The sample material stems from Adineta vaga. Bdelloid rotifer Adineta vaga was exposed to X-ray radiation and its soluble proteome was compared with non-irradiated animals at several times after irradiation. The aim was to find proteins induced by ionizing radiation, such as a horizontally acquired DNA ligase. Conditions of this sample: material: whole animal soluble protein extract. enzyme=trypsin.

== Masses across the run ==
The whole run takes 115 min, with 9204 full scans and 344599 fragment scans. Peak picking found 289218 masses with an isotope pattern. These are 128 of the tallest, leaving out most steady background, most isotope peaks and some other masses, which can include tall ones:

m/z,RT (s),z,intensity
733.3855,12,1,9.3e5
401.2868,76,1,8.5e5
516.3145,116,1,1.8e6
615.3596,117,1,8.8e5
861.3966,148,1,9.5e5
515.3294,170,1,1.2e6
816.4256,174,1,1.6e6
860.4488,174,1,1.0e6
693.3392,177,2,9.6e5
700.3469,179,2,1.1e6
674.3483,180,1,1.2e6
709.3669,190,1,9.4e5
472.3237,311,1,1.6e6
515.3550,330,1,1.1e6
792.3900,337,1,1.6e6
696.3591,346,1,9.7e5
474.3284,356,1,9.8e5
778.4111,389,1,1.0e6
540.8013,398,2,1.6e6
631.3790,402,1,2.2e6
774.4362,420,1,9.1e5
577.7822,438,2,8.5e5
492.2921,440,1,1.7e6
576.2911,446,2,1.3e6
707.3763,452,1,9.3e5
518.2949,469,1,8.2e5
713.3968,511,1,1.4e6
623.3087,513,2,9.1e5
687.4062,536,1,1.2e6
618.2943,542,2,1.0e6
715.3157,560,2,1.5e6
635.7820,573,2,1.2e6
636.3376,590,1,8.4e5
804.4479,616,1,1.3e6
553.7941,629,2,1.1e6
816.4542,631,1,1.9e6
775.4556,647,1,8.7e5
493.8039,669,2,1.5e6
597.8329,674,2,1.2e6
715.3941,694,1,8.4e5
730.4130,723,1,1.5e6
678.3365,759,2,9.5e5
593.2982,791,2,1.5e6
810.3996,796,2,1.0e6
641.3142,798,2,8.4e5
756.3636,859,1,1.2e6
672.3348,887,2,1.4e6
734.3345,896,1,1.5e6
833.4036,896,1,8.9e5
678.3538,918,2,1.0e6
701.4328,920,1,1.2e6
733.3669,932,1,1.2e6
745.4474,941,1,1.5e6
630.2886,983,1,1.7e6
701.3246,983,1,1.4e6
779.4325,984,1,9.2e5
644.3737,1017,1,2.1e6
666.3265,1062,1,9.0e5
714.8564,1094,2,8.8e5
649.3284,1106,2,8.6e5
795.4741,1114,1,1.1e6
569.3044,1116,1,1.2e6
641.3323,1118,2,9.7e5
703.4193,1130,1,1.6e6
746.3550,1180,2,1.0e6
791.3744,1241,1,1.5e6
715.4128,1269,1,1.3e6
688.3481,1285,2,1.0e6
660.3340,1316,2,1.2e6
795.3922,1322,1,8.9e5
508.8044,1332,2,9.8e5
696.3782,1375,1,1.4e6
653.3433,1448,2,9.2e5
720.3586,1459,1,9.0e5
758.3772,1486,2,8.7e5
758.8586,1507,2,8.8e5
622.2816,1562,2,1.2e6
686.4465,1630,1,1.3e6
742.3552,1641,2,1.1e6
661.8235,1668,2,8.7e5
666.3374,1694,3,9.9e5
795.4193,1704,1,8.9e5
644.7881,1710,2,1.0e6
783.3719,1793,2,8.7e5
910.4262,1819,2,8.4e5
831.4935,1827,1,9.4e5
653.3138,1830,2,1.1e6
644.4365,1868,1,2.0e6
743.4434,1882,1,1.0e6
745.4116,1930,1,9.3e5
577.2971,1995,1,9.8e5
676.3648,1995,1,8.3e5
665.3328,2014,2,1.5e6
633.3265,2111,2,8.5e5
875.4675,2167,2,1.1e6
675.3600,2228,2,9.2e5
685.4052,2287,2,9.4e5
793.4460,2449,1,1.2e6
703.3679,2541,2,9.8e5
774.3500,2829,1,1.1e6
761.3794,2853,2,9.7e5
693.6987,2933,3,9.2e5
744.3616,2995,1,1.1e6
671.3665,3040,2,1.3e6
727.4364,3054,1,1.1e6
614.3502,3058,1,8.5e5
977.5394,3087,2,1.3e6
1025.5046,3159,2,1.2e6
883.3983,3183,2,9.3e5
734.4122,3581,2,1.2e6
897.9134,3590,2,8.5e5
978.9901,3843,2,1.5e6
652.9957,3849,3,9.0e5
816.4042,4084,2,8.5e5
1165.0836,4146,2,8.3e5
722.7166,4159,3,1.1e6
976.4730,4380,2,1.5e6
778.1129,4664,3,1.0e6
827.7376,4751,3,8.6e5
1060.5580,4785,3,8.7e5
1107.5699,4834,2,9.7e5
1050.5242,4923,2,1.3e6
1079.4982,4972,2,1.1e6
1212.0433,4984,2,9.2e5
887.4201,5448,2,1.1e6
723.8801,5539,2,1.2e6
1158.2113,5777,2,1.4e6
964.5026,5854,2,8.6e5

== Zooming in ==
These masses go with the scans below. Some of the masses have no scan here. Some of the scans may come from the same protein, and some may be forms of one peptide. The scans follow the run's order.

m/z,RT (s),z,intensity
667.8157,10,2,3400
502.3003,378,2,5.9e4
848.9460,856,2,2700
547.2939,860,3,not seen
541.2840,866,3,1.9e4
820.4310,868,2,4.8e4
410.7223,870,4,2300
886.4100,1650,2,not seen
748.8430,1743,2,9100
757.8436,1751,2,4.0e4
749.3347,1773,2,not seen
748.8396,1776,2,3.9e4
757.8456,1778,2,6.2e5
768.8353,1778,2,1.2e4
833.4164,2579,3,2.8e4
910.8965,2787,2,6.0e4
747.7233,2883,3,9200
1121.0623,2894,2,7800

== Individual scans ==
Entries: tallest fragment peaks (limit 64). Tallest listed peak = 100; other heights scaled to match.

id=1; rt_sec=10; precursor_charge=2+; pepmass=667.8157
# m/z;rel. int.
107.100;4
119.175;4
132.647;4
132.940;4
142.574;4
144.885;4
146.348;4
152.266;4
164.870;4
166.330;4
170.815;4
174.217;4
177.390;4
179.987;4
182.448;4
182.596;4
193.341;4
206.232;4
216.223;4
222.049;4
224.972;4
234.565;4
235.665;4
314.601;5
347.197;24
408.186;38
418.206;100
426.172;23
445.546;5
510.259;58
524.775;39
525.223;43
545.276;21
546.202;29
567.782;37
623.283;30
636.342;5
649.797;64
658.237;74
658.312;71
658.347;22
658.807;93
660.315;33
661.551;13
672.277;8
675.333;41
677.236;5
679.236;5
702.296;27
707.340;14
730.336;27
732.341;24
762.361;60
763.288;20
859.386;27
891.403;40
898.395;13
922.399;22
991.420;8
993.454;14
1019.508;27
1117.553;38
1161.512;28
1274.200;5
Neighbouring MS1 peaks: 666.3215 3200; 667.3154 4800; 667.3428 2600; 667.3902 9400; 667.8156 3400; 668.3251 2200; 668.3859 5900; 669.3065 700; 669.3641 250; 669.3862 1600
Fragment matches:
- 347.197: y3 +EAK
- 675.333: y6 +AEQ
- 762.361: y7 +S
- 891.403: y8 +E
- 1019.508: y9 +K
- 510.259: y9^2
- 730.336: b7
- 859.386: b8 +E
- 658.312: precursor-H2O^2
- 658.807: precursor-NH3^2
Putative IDs:
1. EANKESAEQEAK isolated at M+1 (99%)

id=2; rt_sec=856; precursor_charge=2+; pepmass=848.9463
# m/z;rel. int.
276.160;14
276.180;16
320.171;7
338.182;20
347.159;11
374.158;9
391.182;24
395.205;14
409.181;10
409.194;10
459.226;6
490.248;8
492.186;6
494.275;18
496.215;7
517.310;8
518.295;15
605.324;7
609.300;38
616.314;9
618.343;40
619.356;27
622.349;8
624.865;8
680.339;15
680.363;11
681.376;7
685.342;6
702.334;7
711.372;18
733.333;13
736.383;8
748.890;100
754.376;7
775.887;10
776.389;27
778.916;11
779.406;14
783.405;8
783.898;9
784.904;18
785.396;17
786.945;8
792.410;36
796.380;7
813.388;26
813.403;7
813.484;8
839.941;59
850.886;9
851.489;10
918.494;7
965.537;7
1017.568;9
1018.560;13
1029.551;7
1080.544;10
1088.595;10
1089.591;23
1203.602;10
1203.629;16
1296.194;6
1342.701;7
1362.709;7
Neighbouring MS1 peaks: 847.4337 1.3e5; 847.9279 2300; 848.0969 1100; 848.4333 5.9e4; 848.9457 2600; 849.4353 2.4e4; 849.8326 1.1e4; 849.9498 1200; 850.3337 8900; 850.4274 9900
Fragment matches:
- 276.160: y2 +EK
- 391.182: y3 +D
- 490.248: y4 +V
- 618.343: y5 +K
- 918.494: y7 +K(cam)D
- 1017.568: y8 +V
- 1088.595: y9 +A
- 1203.629: y10 +D
- 494.275: b5
- 609.300: b6 +D
- 680.339: b7 +A
- 779.406: b8 +V
- 711.372: b13^2
- 775.887: b14^2 +E
- 374.158: y3-NH3
- 839.941: precursor-H2O^2
- 395.205: SHGI internal
Putative IDs:
1. VSHGIDAVK(cam)DKVDEK (60%)
2. VSHGIDAVKDK(cam)VDEK (10%)
The peaks do not settle the modification site.

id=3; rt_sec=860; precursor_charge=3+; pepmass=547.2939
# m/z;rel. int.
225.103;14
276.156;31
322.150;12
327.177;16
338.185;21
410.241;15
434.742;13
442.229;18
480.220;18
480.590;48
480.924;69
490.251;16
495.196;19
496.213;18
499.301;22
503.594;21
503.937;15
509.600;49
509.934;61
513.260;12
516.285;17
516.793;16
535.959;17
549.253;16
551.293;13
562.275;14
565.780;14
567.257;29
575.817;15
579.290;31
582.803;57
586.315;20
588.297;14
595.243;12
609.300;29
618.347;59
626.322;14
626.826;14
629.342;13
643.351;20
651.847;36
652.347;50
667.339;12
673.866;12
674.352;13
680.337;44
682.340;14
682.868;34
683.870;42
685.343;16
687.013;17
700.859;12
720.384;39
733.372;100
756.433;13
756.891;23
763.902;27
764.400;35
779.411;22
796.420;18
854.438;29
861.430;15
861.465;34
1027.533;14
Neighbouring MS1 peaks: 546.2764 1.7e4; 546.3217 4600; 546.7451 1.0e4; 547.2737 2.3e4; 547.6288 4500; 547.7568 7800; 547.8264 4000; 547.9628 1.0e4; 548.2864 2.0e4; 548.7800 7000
Fragment matches:
- 276.156: y2 +EK
- 490.251: y4 +VD
- 618.347: y5 +K
- 733.372: y6 +D
- 861.465: y7 +K
- 516.285: y9^2 +AV
- 609.300: b6
- 680.337: b7 +A
- 779.411: b8 +V
- 575.817: b11^2 +KDK
- 682.868: b13^2 +VD
- 673.866: b13-H2O^2
- 674.352: b13-NH3^2
Putative IDs:
1. VSHGIDAVKDKVDEK (99%)

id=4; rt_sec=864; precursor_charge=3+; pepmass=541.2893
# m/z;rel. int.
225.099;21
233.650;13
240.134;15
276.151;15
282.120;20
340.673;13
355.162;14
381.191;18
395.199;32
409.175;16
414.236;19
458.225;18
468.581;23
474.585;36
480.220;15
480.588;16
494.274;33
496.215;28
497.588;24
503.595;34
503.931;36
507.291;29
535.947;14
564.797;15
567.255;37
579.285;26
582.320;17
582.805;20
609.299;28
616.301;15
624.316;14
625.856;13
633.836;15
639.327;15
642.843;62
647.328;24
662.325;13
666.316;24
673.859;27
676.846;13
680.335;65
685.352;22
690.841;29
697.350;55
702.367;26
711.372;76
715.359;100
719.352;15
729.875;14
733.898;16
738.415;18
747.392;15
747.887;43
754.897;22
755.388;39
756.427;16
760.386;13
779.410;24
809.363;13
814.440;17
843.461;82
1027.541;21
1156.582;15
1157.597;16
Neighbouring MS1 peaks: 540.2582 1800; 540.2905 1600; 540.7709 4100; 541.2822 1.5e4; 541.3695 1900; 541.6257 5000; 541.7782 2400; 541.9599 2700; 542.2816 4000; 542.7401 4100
Relative to scan 3, this peptide measures about 18.01 Da lighter. Shared peaks include that scan's b6, b7, b8 and y2. Shifted by that mass, divided by the ion's charge: scan 3's b13^2 to 673.859, y6 to 715.359, y7 to 843.461, y9^2 to 507.291.
Fragment matches:
- 276.151: y2 +EK
- 715.359: y6
- 843.461: y7 +K
- 507.291: y9^2 +AV
- 564.797: y10^2 +D
- 381.191: b4
- 494.274: b5 +I
- 609.299: b6 +D
- 680.335: b7 +A
- 340.673: b7^2
- 779.410: b8 +V
- 673.859: b13^2
- 355.162: y3-H2O
- 582.320: y5-H2O
- 697.350: y6-H2O
- 662.325: b7-H2O
- 729.875: b14-NH3^2
- 282.120: SHG internal
- 414.236: DAVK internal
Putative IDs:
1. VSHGIDAVKDKVD(-h2o)EK (55%)
2. VSHGIDAVKD(-h2o)KVDEK (20%)
3. VSHGIDAVKDKVDE(-h2o)K (10%)
The peaks do not settle the modification site.

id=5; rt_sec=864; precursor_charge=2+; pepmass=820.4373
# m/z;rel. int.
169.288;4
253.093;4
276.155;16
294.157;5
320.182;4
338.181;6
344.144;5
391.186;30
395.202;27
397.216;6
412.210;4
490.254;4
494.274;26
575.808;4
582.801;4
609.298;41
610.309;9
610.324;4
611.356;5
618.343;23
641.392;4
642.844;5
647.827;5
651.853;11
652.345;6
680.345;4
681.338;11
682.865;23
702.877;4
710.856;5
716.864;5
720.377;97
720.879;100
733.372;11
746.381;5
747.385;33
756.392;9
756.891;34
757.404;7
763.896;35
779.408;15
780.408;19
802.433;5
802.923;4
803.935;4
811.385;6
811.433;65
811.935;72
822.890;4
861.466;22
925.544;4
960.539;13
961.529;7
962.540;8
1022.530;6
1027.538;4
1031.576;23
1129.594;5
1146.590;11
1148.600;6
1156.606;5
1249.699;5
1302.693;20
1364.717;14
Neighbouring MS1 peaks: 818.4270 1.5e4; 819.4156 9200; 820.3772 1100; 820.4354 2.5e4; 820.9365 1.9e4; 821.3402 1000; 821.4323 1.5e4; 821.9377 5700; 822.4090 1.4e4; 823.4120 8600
The same neutral mass as scan 3, in a different charge state and at about the same time. Recurring here: that scan's b8, b11^2, b13^2, y2, y4, y5, y6 and y7.
Fragment matches:
- 276.155: y2 +EK
- 391.186: y3 +D
- 490.254: y4 +V
- 618.343: y5 +K
- 733.372: y6 +D
- 861.466: y7 +K
- 960.539: y8 +V
- 1031.576: y9 +A
- 1146.590: y10 +D
- 494.274: b5
- 609.298: b6 +D
- 680.345: b7 +A
- 779.408: b8 +V
- 1022.530: b10 +KD
- 575.808: b11^2 +K
- 1249.699: b12 +V
- 1364.717: b13 +D
- 682.865: b13^2
- 747.385: b14^2 +E
- 1129.594: y10-NH3
- 652.345: a7
- 811.433: precursor-H2O^2
- 811.935: precursor-NH3^2
- 344.144: VDE internal
- 395.202: SHGI internal
Putative IDs:
1. VSHGIDAVKDKVDEK (99%)

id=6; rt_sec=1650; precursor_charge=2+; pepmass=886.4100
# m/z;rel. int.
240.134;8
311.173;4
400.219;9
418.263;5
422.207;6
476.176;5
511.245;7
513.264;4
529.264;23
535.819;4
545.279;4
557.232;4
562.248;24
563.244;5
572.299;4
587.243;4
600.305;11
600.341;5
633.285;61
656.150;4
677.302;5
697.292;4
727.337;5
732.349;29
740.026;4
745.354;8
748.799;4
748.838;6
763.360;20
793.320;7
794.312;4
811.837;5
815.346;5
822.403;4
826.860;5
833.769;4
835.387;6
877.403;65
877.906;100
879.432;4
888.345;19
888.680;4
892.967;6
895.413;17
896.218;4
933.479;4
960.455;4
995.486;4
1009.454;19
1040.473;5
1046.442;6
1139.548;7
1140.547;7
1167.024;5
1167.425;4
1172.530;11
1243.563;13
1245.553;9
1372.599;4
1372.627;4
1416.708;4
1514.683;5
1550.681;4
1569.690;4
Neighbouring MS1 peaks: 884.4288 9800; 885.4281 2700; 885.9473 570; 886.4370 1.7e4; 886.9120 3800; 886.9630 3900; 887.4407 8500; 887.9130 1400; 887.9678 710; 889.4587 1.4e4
Fragment matches:
- 562.248: y6
- 633.285: y7 +A
- 732.349: y8 +V
- 895.413: y9 +Y
- 1009.454: y10 +N
- 1172.530: y11 +Y
- 1243.563: y12 +A
- 1372.599: y13 +E
- 1514.683: y15 +AA
- 400.219: b4
- 529.264: b5 +E
- 600.305: b6 +A
- 763.360: b7 +Y
- 877.403: b8 +N
- 1040.473: b9 +Y
- 1139.548: b10 +V
- 727.337: b14^2
- 748.838: y15-H2O^2
- 240.134: b2-H2O
- 311.173: b3-H2O
- 511.245: b5-H2O
- 745.354: b7-H2O
- 1550.681: b15-H2O
- 877.906: precursor-NH3^2
- 1140.547: b10+i
Putative IDs:
1. EKAAEAYNYVAGGEDGK (99%)

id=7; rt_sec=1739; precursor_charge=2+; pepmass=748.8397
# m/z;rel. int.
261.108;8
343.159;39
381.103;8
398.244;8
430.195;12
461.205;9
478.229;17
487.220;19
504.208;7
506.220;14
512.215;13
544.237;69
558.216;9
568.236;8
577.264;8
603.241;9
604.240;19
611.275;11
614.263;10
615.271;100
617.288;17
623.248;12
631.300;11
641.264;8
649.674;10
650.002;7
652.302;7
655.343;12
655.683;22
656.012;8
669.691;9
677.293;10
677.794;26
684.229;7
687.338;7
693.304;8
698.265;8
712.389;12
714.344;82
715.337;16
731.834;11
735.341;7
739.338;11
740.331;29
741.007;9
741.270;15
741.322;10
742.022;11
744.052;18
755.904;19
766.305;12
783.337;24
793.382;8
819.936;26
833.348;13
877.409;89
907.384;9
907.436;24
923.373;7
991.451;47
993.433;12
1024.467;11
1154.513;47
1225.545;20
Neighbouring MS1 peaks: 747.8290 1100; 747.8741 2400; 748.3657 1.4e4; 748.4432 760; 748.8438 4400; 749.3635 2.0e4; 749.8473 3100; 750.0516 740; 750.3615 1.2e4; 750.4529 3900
Fragment matches:
- 430.195: y4
- 487.220: y5 +G
- 544.237: y6 +G
- 615.271: y7 +A
- 714.344: y8 +V
- 877.409: y9 +Y
- 991.451: y10 +N
- 1154.513: y11 +Y
- 1225.545: y12 +A
- 677.794: y13^2 +E
- 343.159: b4
- 506.220: b5 +Y
- 783.337: b7 +NY
- 603.241: b6-NH3
- 766.305: b7-NH3
- 993.433: b10-NH3
- 478.229: a5
- 740.331: precursor-NH3^2
- 512.215: AYNY internal
Putative IDs:
1. AAEAYNYVAGGED(-h2o)GK (45%)
2. AAEAYNYVAGGE(-h2o)DGK (40%)
The peaks do not settle the modification site.

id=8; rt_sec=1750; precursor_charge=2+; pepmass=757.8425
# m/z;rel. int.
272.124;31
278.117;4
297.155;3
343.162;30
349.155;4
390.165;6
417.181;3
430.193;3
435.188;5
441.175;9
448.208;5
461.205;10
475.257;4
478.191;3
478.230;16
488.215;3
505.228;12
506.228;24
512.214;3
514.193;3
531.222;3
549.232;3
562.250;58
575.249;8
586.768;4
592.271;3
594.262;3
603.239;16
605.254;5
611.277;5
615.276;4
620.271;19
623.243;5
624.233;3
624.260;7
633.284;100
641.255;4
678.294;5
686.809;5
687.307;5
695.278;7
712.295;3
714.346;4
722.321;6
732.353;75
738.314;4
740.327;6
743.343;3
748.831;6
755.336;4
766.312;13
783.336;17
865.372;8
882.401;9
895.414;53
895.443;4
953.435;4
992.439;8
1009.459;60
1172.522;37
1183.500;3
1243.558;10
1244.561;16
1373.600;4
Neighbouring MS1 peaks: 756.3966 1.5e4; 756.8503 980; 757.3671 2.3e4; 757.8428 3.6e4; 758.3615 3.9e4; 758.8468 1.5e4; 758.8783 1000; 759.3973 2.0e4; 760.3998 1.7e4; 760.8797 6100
Relative to scan 6, this peptide measures about 257.13 Da lighter. Recurring here: scan 6's y6, y7, y8, y9, y10, y11 and y12. Moved by the same mass: that scan's b5 to 272.124 (b3 here), b6 to 343.162 (b4 here), b7 to 506.228 (b5 here), b8 to 620.271 (b6 here), b9 to 783.336 (b7 here).
Fragment matches:
- 448.208: y4
- 505.228: y5 +G
- 562.250: y6 +G
- 633.284: y7 +A
- 732.353: y8 +V
- 895.414: y9 +Y
- 1009.459: y10 +N
- 1172.522: y11 +Y
- 586.768: y11^2
- 1243.558: y12 +A
- 686.809: y13^2 +E
- 722.321: y14^2 +A
- 272.124: b3 +AAE
- 343.162: b4 +A
- 506.228: b5 +Y
- 620.271: b6 +N
- 783.336: b7 +Y
- 882.401: b8 +V
- 953.435: b9 +A
- 430.193: y4-H2O
- 615.276: y7-H2O
- 714.346: y8-H2O
- 678.294: y13-NH3^2
- 488.215: b5-H2O
- 603.239: b6-NH3
- 766.312: b7-NH3
- 865.372: b8-NH3
- 992.439: b10-H2O
- 478.230: a5
- 592.271: a6
- 755.336: a7
- 748.831: precursor-H2O^2
- 435.188: AEAY internal
- 441.175: YNY internal
- 478.191: EAYN internal
- 512.214: AYNY internal
- 687.307: y13^2+i
Putative IDs:
1. AAEAYNYVAGGEDGK (99%)

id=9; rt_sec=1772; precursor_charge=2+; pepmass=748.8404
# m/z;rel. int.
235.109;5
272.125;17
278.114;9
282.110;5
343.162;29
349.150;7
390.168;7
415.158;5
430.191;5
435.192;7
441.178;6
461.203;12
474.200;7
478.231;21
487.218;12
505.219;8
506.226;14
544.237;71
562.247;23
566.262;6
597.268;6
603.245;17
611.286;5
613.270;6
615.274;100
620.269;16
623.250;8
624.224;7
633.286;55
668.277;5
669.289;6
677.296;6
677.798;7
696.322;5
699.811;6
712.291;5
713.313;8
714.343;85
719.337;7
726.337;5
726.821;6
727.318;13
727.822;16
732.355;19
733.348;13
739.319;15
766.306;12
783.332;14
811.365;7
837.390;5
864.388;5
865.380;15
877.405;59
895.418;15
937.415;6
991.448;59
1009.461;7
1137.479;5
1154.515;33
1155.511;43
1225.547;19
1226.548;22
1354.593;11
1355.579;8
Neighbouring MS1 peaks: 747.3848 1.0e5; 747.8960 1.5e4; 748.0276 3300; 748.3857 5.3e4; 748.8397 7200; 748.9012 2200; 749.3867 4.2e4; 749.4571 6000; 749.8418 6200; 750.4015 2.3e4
Fragment matches: none
Putative IDs: none found

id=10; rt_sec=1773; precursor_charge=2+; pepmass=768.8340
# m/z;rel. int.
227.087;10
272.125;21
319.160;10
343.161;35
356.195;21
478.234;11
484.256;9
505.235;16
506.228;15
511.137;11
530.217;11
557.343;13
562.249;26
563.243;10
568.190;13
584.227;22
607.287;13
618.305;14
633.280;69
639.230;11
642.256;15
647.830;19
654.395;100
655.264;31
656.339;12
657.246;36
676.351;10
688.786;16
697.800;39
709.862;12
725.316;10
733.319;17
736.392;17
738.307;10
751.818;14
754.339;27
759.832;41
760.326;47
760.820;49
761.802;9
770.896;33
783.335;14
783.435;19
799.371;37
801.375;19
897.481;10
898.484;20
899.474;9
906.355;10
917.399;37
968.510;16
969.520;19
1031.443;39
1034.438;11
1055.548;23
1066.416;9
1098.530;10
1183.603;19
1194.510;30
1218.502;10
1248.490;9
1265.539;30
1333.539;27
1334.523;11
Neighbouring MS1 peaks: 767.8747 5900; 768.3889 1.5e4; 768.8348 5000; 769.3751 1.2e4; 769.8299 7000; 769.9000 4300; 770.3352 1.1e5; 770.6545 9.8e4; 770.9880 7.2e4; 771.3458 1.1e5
Compared with scan 8, the neutral mass is about 21.98 Da heavier. Recurring here: scan 8's b3, b4, b5 and b7. Shifted by that mass: scan 8's y6 to 584.227, y7 to 655.264, y8 to 754.339, y9 to 917.399, y10 to 1031.443.
Fragment matches:
- 319.160: y3 +DGK
- 584.227: y6 +GGE(na)
- 655.264: y7 +A
- 754.339: y8 +V
- 917.399: y9 +Y
- 1031.443: y10 +N
- 1194.510: y11 +Y
- 1265.539: y12 +A
- 633.280: y12^2
- 697.800: y13^2 +E
- 733.319: y14^2 +A
- 272.125: b3 +AAE
- 343.161: b4 +A
- 506.228: b5 +Y
- 783.335: b7 +NY
- 1218.502: b12
- 1333.539: b13 +D
- 688.786: y13-H2O^2
- 478.234: a5
- 759.832: precursor-H2O^2
- 760.326: precursor-NH3^2
Putative IDs:
1. AAEAYNYVAGGEDGK with a sodium ion in place of a proton (+21.982 Da); the site is not settled (90%)

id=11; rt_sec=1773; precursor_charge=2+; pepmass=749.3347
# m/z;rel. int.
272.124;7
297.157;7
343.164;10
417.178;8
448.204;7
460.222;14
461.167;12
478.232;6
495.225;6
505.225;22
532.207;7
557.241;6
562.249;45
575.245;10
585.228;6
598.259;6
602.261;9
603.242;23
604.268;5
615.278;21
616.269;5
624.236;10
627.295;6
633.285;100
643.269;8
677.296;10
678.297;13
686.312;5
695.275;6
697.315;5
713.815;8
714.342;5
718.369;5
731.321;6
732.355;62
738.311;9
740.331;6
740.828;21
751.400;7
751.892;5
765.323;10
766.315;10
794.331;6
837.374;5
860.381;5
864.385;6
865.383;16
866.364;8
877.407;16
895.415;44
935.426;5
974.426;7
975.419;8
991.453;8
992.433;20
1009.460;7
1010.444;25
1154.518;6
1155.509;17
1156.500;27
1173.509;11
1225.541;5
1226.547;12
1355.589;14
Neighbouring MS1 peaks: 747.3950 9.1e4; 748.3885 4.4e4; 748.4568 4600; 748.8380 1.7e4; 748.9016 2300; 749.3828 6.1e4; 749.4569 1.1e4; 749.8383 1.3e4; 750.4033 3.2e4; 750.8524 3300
Compared with scan 8, this peptide measures about 17.02 Da lighter. Shared peaks include that scan's b3, b4, y4, y5, y6, y7, y8 and y9. Shifted by that mass: that scan's b6 to 603.242, b7 to 766.315, b8 to 865.383, y10 to 992.433, y11 to 1155.509.
Fragment matches:
- 448.204: y4
- 505.225: y5 +G
- 562.249: y6 +G
- 633.285: y7 +A
- 732.355: y8 +V
- 895.415: y9 +Y
- 992.433: y10 +N(-nh3)
- 1155.509: y11 +Y
- 1226.547: y12 +A
- 1355.589: y13 +E
- 678.297: y13^2
- 713.815: y14^2 +A
- 272.124: b3 +AAE
- 343.164: b4 +A
- 603.242: b6 +YN(-nh3)
- 766.315: b7 +Y
- 865.383: b8 +V
- 615.278: y7-H2O
- 616.269: y7-NH3
- 714.342: y8-H2O
- 877.407: y9-H2O
- 974.426: y10-H2O
- 585.228: b6-H2O
- 975.419: b10-H2O
- 575.245: a6
- 738.311: a7
- 740.331: precursor-H2O^2
- 740.828: precursor-NH3^2
- 461.167: EAYN(-nh3) internal
Putative IDs:
1. AAEAYN(-nh3)YVAGGEDGK (70%)

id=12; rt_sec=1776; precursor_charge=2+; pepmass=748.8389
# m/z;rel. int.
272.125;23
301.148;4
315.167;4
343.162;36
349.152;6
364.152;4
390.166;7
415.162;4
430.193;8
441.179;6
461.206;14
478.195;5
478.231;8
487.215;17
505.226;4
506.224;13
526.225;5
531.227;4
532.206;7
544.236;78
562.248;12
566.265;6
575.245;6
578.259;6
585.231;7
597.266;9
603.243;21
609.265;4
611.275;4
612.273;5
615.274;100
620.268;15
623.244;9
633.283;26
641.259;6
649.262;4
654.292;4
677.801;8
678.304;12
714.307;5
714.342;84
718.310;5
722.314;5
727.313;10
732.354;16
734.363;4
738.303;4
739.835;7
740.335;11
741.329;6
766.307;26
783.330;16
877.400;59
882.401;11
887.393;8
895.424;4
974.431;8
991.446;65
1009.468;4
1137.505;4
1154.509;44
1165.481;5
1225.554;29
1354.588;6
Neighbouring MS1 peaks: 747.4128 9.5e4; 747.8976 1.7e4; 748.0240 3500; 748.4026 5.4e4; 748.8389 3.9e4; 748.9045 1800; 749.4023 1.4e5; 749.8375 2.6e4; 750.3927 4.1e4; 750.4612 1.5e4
Fragment matches: none
Putative IDs: unknown

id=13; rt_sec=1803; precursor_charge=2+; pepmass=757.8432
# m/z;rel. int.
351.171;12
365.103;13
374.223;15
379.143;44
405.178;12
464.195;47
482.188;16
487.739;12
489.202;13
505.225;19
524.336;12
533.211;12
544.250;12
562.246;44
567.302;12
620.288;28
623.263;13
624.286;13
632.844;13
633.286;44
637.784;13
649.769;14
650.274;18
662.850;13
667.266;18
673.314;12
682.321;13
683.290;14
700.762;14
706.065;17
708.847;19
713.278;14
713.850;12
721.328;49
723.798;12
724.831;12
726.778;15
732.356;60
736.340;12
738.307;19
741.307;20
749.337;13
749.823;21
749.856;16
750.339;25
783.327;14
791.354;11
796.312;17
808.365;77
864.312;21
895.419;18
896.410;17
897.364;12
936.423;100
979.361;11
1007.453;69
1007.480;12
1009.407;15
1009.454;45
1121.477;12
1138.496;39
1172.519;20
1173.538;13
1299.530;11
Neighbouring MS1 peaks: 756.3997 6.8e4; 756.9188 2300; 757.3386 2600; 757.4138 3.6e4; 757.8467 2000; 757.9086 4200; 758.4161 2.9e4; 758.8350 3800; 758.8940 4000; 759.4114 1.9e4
Same precursor as scan 8. Shared peaks include scan 8's b7, y5, y6, y7, y8, y9, y10 and y11.
Fragment matches:
- 505.225: y5
- 562.246: y6 +G
- 633.286: y7 +A
- 732.356: y8 +V
- 895.419: y9 +Y
- 1009.454: y10 +N
- 1172.519: y11 +Y
- 783.327: b7
- 936.423: b9-NH3
- 749.337: precursor-NH3^2
Putative IDs:
1. AAEAYNYVAGGEDGK (99%)

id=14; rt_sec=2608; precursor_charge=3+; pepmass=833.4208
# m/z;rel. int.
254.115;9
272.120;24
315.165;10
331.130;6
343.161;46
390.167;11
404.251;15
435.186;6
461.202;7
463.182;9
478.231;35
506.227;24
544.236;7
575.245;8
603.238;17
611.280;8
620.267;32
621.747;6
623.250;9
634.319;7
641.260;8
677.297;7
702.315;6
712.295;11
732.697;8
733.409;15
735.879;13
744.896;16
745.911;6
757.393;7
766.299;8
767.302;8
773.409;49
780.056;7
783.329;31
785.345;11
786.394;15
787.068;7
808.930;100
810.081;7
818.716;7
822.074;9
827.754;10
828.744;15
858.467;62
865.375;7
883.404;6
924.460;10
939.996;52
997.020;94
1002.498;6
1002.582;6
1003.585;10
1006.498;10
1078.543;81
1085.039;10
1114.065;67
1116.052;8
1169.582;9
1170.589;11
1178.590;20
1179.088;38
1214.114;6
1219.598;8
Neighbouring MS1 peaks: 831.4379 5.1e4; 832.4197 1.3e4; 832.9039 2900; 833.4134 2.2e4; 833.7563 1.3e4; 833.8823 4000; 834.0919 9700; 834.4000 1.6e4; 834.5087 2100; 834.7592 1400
Relative to scan 8, this peptide measures about 983.57 Da heavier. The peaks in common include scan 8's b3, b4, b5, b6 and b7. Moved by the same mass, divided by the ion's charge: scan 8's y11^2 to 1078.543 (y20^2 here), y13^2 to 1178.590 (y22^2 here), y14^2 to 1214.114 (y23^2 here).
Fragment matches:
- 404.251: y3 +KEK
- 733.409: y6 +ETV
- 1002.582: y9 +GLV
- 744.896: y14^2
- 773.409: y15^2 +G
- 808.930: y16^2 +A
- 858.467: y17^2 +V
- 939.996: y18^2 +Y
- 997.020: y19^2 +N
- 1078.543: y20^2 +Y
- 1114.065: y21^2 +A
- 1178.590: y22^2 +E
- 1214.114: y23^2 +A
- 272.120: b3 +AAE
- 343.161: b4 +A
- 506.227: b5 +Y
- 620.267: b6 +N
- 783.329: b7 +Y
- 1169.582: y22-H2O^2
- 254.115: b3-H2O
- 603.238: b6-NH3
- 766.299: b7-NH3
- 865.375: b8-NH3
- 315.165: a4
- 478.231: a5
- 827.754: precursor-NH3^3
- 435.186: AEAY internal
- 1179.088: y22^2+i
Putative IDs:
1. AAEAYNYVAGGEDGKGLVETVKEK (99%)

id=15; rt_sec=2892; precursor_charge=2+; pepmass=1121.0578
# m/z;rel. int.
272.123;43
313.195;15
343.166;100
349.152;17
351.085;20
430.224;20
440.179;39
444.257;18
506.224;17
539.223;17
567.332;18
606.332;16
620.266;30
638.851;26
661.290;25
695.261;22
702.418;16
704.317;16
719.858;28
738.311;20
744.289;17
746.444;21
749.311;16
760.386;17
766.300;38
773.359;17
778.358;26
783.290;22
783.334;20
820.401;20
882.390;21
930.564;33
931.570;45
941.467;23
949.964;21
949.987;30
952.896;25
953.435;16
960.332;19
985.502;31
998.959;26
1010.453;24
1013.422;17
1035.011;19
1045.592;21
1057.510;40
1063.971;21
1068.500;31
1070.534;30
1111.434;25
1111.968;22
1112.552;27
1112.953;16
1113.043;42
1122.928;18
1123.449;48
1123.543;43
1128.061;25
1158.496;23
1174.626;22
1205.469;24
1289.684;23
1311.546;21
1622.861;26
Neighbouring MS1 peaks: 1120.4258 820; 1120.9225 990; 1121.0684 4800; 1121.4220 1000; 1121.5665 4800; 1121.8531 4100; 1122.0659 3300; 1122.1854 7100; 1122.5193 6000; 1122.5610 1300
Compared with scan 14, this peptide measures about 257.14 Da lighter. Recurring here: scan 14's b3, b4, b5, b6 and b7. Moved by the same mass, divided by the ion's charge: that scan's y20^2 to 949.987 (y18^2 here), y21^2 to 985.502 (y19^2 here).
Fragment matches:
- 930.564: y9
- 1045.592: y10 +D
- 1174.626: y11 +E
- 949.987: y18^2
- 985.502: y19^2 +A
- 272.123: b3 +AAE
- 343.166: b4 +A
- 506.224: b5 +Y
- 620.266: b6 +N
- 783.334: b7 +Y
- 882.390: b8 +V
- 953.435: b9 +A
- 1010.453: b10 +G
- 1311.546: b13 +GED
- 941.467: y18-NH3^2
- 766.300: b7-NH3
- 1112.552: precursor-NH3^2
- 349.152: AYN internal
Putative IDs:
1. AAEAYNYVAGGEDGKGLVETVK (99%)

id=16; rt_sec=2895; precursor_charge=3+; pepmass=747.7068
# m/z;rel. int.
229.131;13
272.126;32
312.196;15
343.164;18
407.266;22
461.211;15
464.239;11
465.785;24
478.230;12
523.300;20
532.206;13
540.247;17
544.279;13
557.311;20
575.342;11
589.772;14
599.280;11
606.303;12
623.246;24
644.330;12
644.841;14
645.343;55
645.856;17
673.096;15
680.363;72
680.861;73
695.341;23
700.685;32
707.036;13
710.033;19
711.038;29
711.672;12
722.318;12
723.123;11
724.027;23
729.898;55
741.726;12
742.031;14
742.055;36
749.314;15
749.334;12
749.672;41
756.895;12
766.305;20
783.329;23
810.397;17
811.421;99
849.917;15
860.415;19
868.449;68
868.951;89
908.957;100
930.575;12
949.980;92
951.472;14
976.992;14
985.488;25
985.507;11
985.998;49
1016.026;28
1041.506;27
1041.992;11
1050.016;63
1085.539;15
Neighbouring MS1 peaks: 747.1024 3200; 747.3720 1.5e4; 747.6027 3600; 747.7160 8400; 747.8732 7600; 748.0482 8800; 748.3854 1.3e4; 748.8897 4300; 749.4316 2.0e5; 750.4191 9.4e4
Same neutral mass as scan 15, at another charge and at about the same time. The peaks in common include that scan's b3, b4, b7, y9, y18^2 and y19^2.
Fragment matches:
- 575.342: y5
- 930.575: y9
- 465.785: y9^2
- 523.300: y10^2 +D
- 644.841: y13^2 +GGE
- 680.363: y14^2 +A
- 729.898: y15^2 +V
- 811.421: y16^2 +Y
- 868.449: y17^2 +N
- 949.980: y18^2 +Y
- 985.488: y19^2 +A
- 1050.016: y20^2 +E
- 1085.539: y21^2 +A
- 724.027: y21^3
- 272.126: b3 +AAE
- 343.164: b4 +A
- 783.329: b7 +YNY
- 976.992: y19-NH3^2
- 1041.506: y20-NH3^2
- 766.305: b7-NH3
- 742.031: precursor-NH3^3
- 540.247: YNYV internal
- 680.861: y14^2+i
- 868.951: y17^2+i
- 985.998: y19^2+i
Putative IDs:
1. AAEAYNYVAGGEDGKGLVETVK (99%)

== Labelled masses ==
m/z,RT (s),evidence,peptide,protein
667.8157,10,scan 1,EANKESAEQEAK isolated at M+1,Uncharacterized protein (A0A814XMJ7)
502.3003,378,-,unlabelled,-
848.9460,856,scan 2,VSHGIDAVK(cam)DKVDEK (uncertain),"Uncharacterized protein (A0A814XMJ7), if the peptide is right"
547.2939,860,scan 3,VSHGIDAVKDKVDEK,Uncharacterized protein (A0A814XMJ7)
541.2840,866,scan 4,VSHGIDAVKDKVD(-h2o)EK (site uncertain),Uncharacterized protein (A0A814XMJ7)
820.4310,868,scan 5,VSHGIDAVKDKVDEK,Uncharacterized protein (A0A814XMJ7)
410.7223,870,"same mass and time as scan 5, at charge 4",VSHGIDAVKDKVDEK,Uncharacterized protein (A0A814XMJ7)
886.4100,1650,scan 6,EKAAEAYNYVAGGEDGK,Uncharacterized protein (A0A814XMJ7)
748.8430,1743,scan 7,AAEAYNYVAGGED(-h2o)GK (site uncertain),Uncharacterized protein (A0A814XMJ7)
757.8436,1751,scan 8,AAEAYNYVAGGEDGK,Uncharacterized protein (A0A814XMJ7)
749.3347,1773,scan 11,AAEAYN(-nh3)YVAGGEDGK (uncertain),"Uncharacterized protein (A0A814XMJ7), if the peptide is right"
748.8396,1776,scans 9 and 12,unlabelled,-
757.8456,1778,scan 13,AAEAYNYVAGGEDGK,Uncharacterized protein (A0A814XMJ7)
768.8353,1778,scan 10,AAEAYNYVAGGEDGK + a sodium ion in place of a proton (+21.982 Da) (site open),Uncharacterized protein (A0A814XMJ7)
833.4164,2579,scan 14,AAEAYNYVAGGEDGKGLVETVKEK,Uncharacterized protein (A0A814XMJ7)
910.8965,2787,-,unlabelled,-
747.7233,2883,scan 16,AAEAYNYVAGGEDGKGLVETVK,Uncharacterized protein (A0A814XMJ7)
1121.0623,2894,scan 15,AAEAYNYVAGGEDGKGLVETVK,Uncharacterized protein (A0A814XMJ7)

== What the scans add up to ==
- Scans 1, 3, 4, 5, 6, 7, 8, 10, 13, 14, 15 and 16: 6 peptides of Uncharacterized protein (EDS130_LOCUS26279, A0A814XMJ7, Adineta ricciae). These scans cover residues 43-57, 64-75 and 83-108 of its 174 residues. Scans 2 and 11 may belong here too.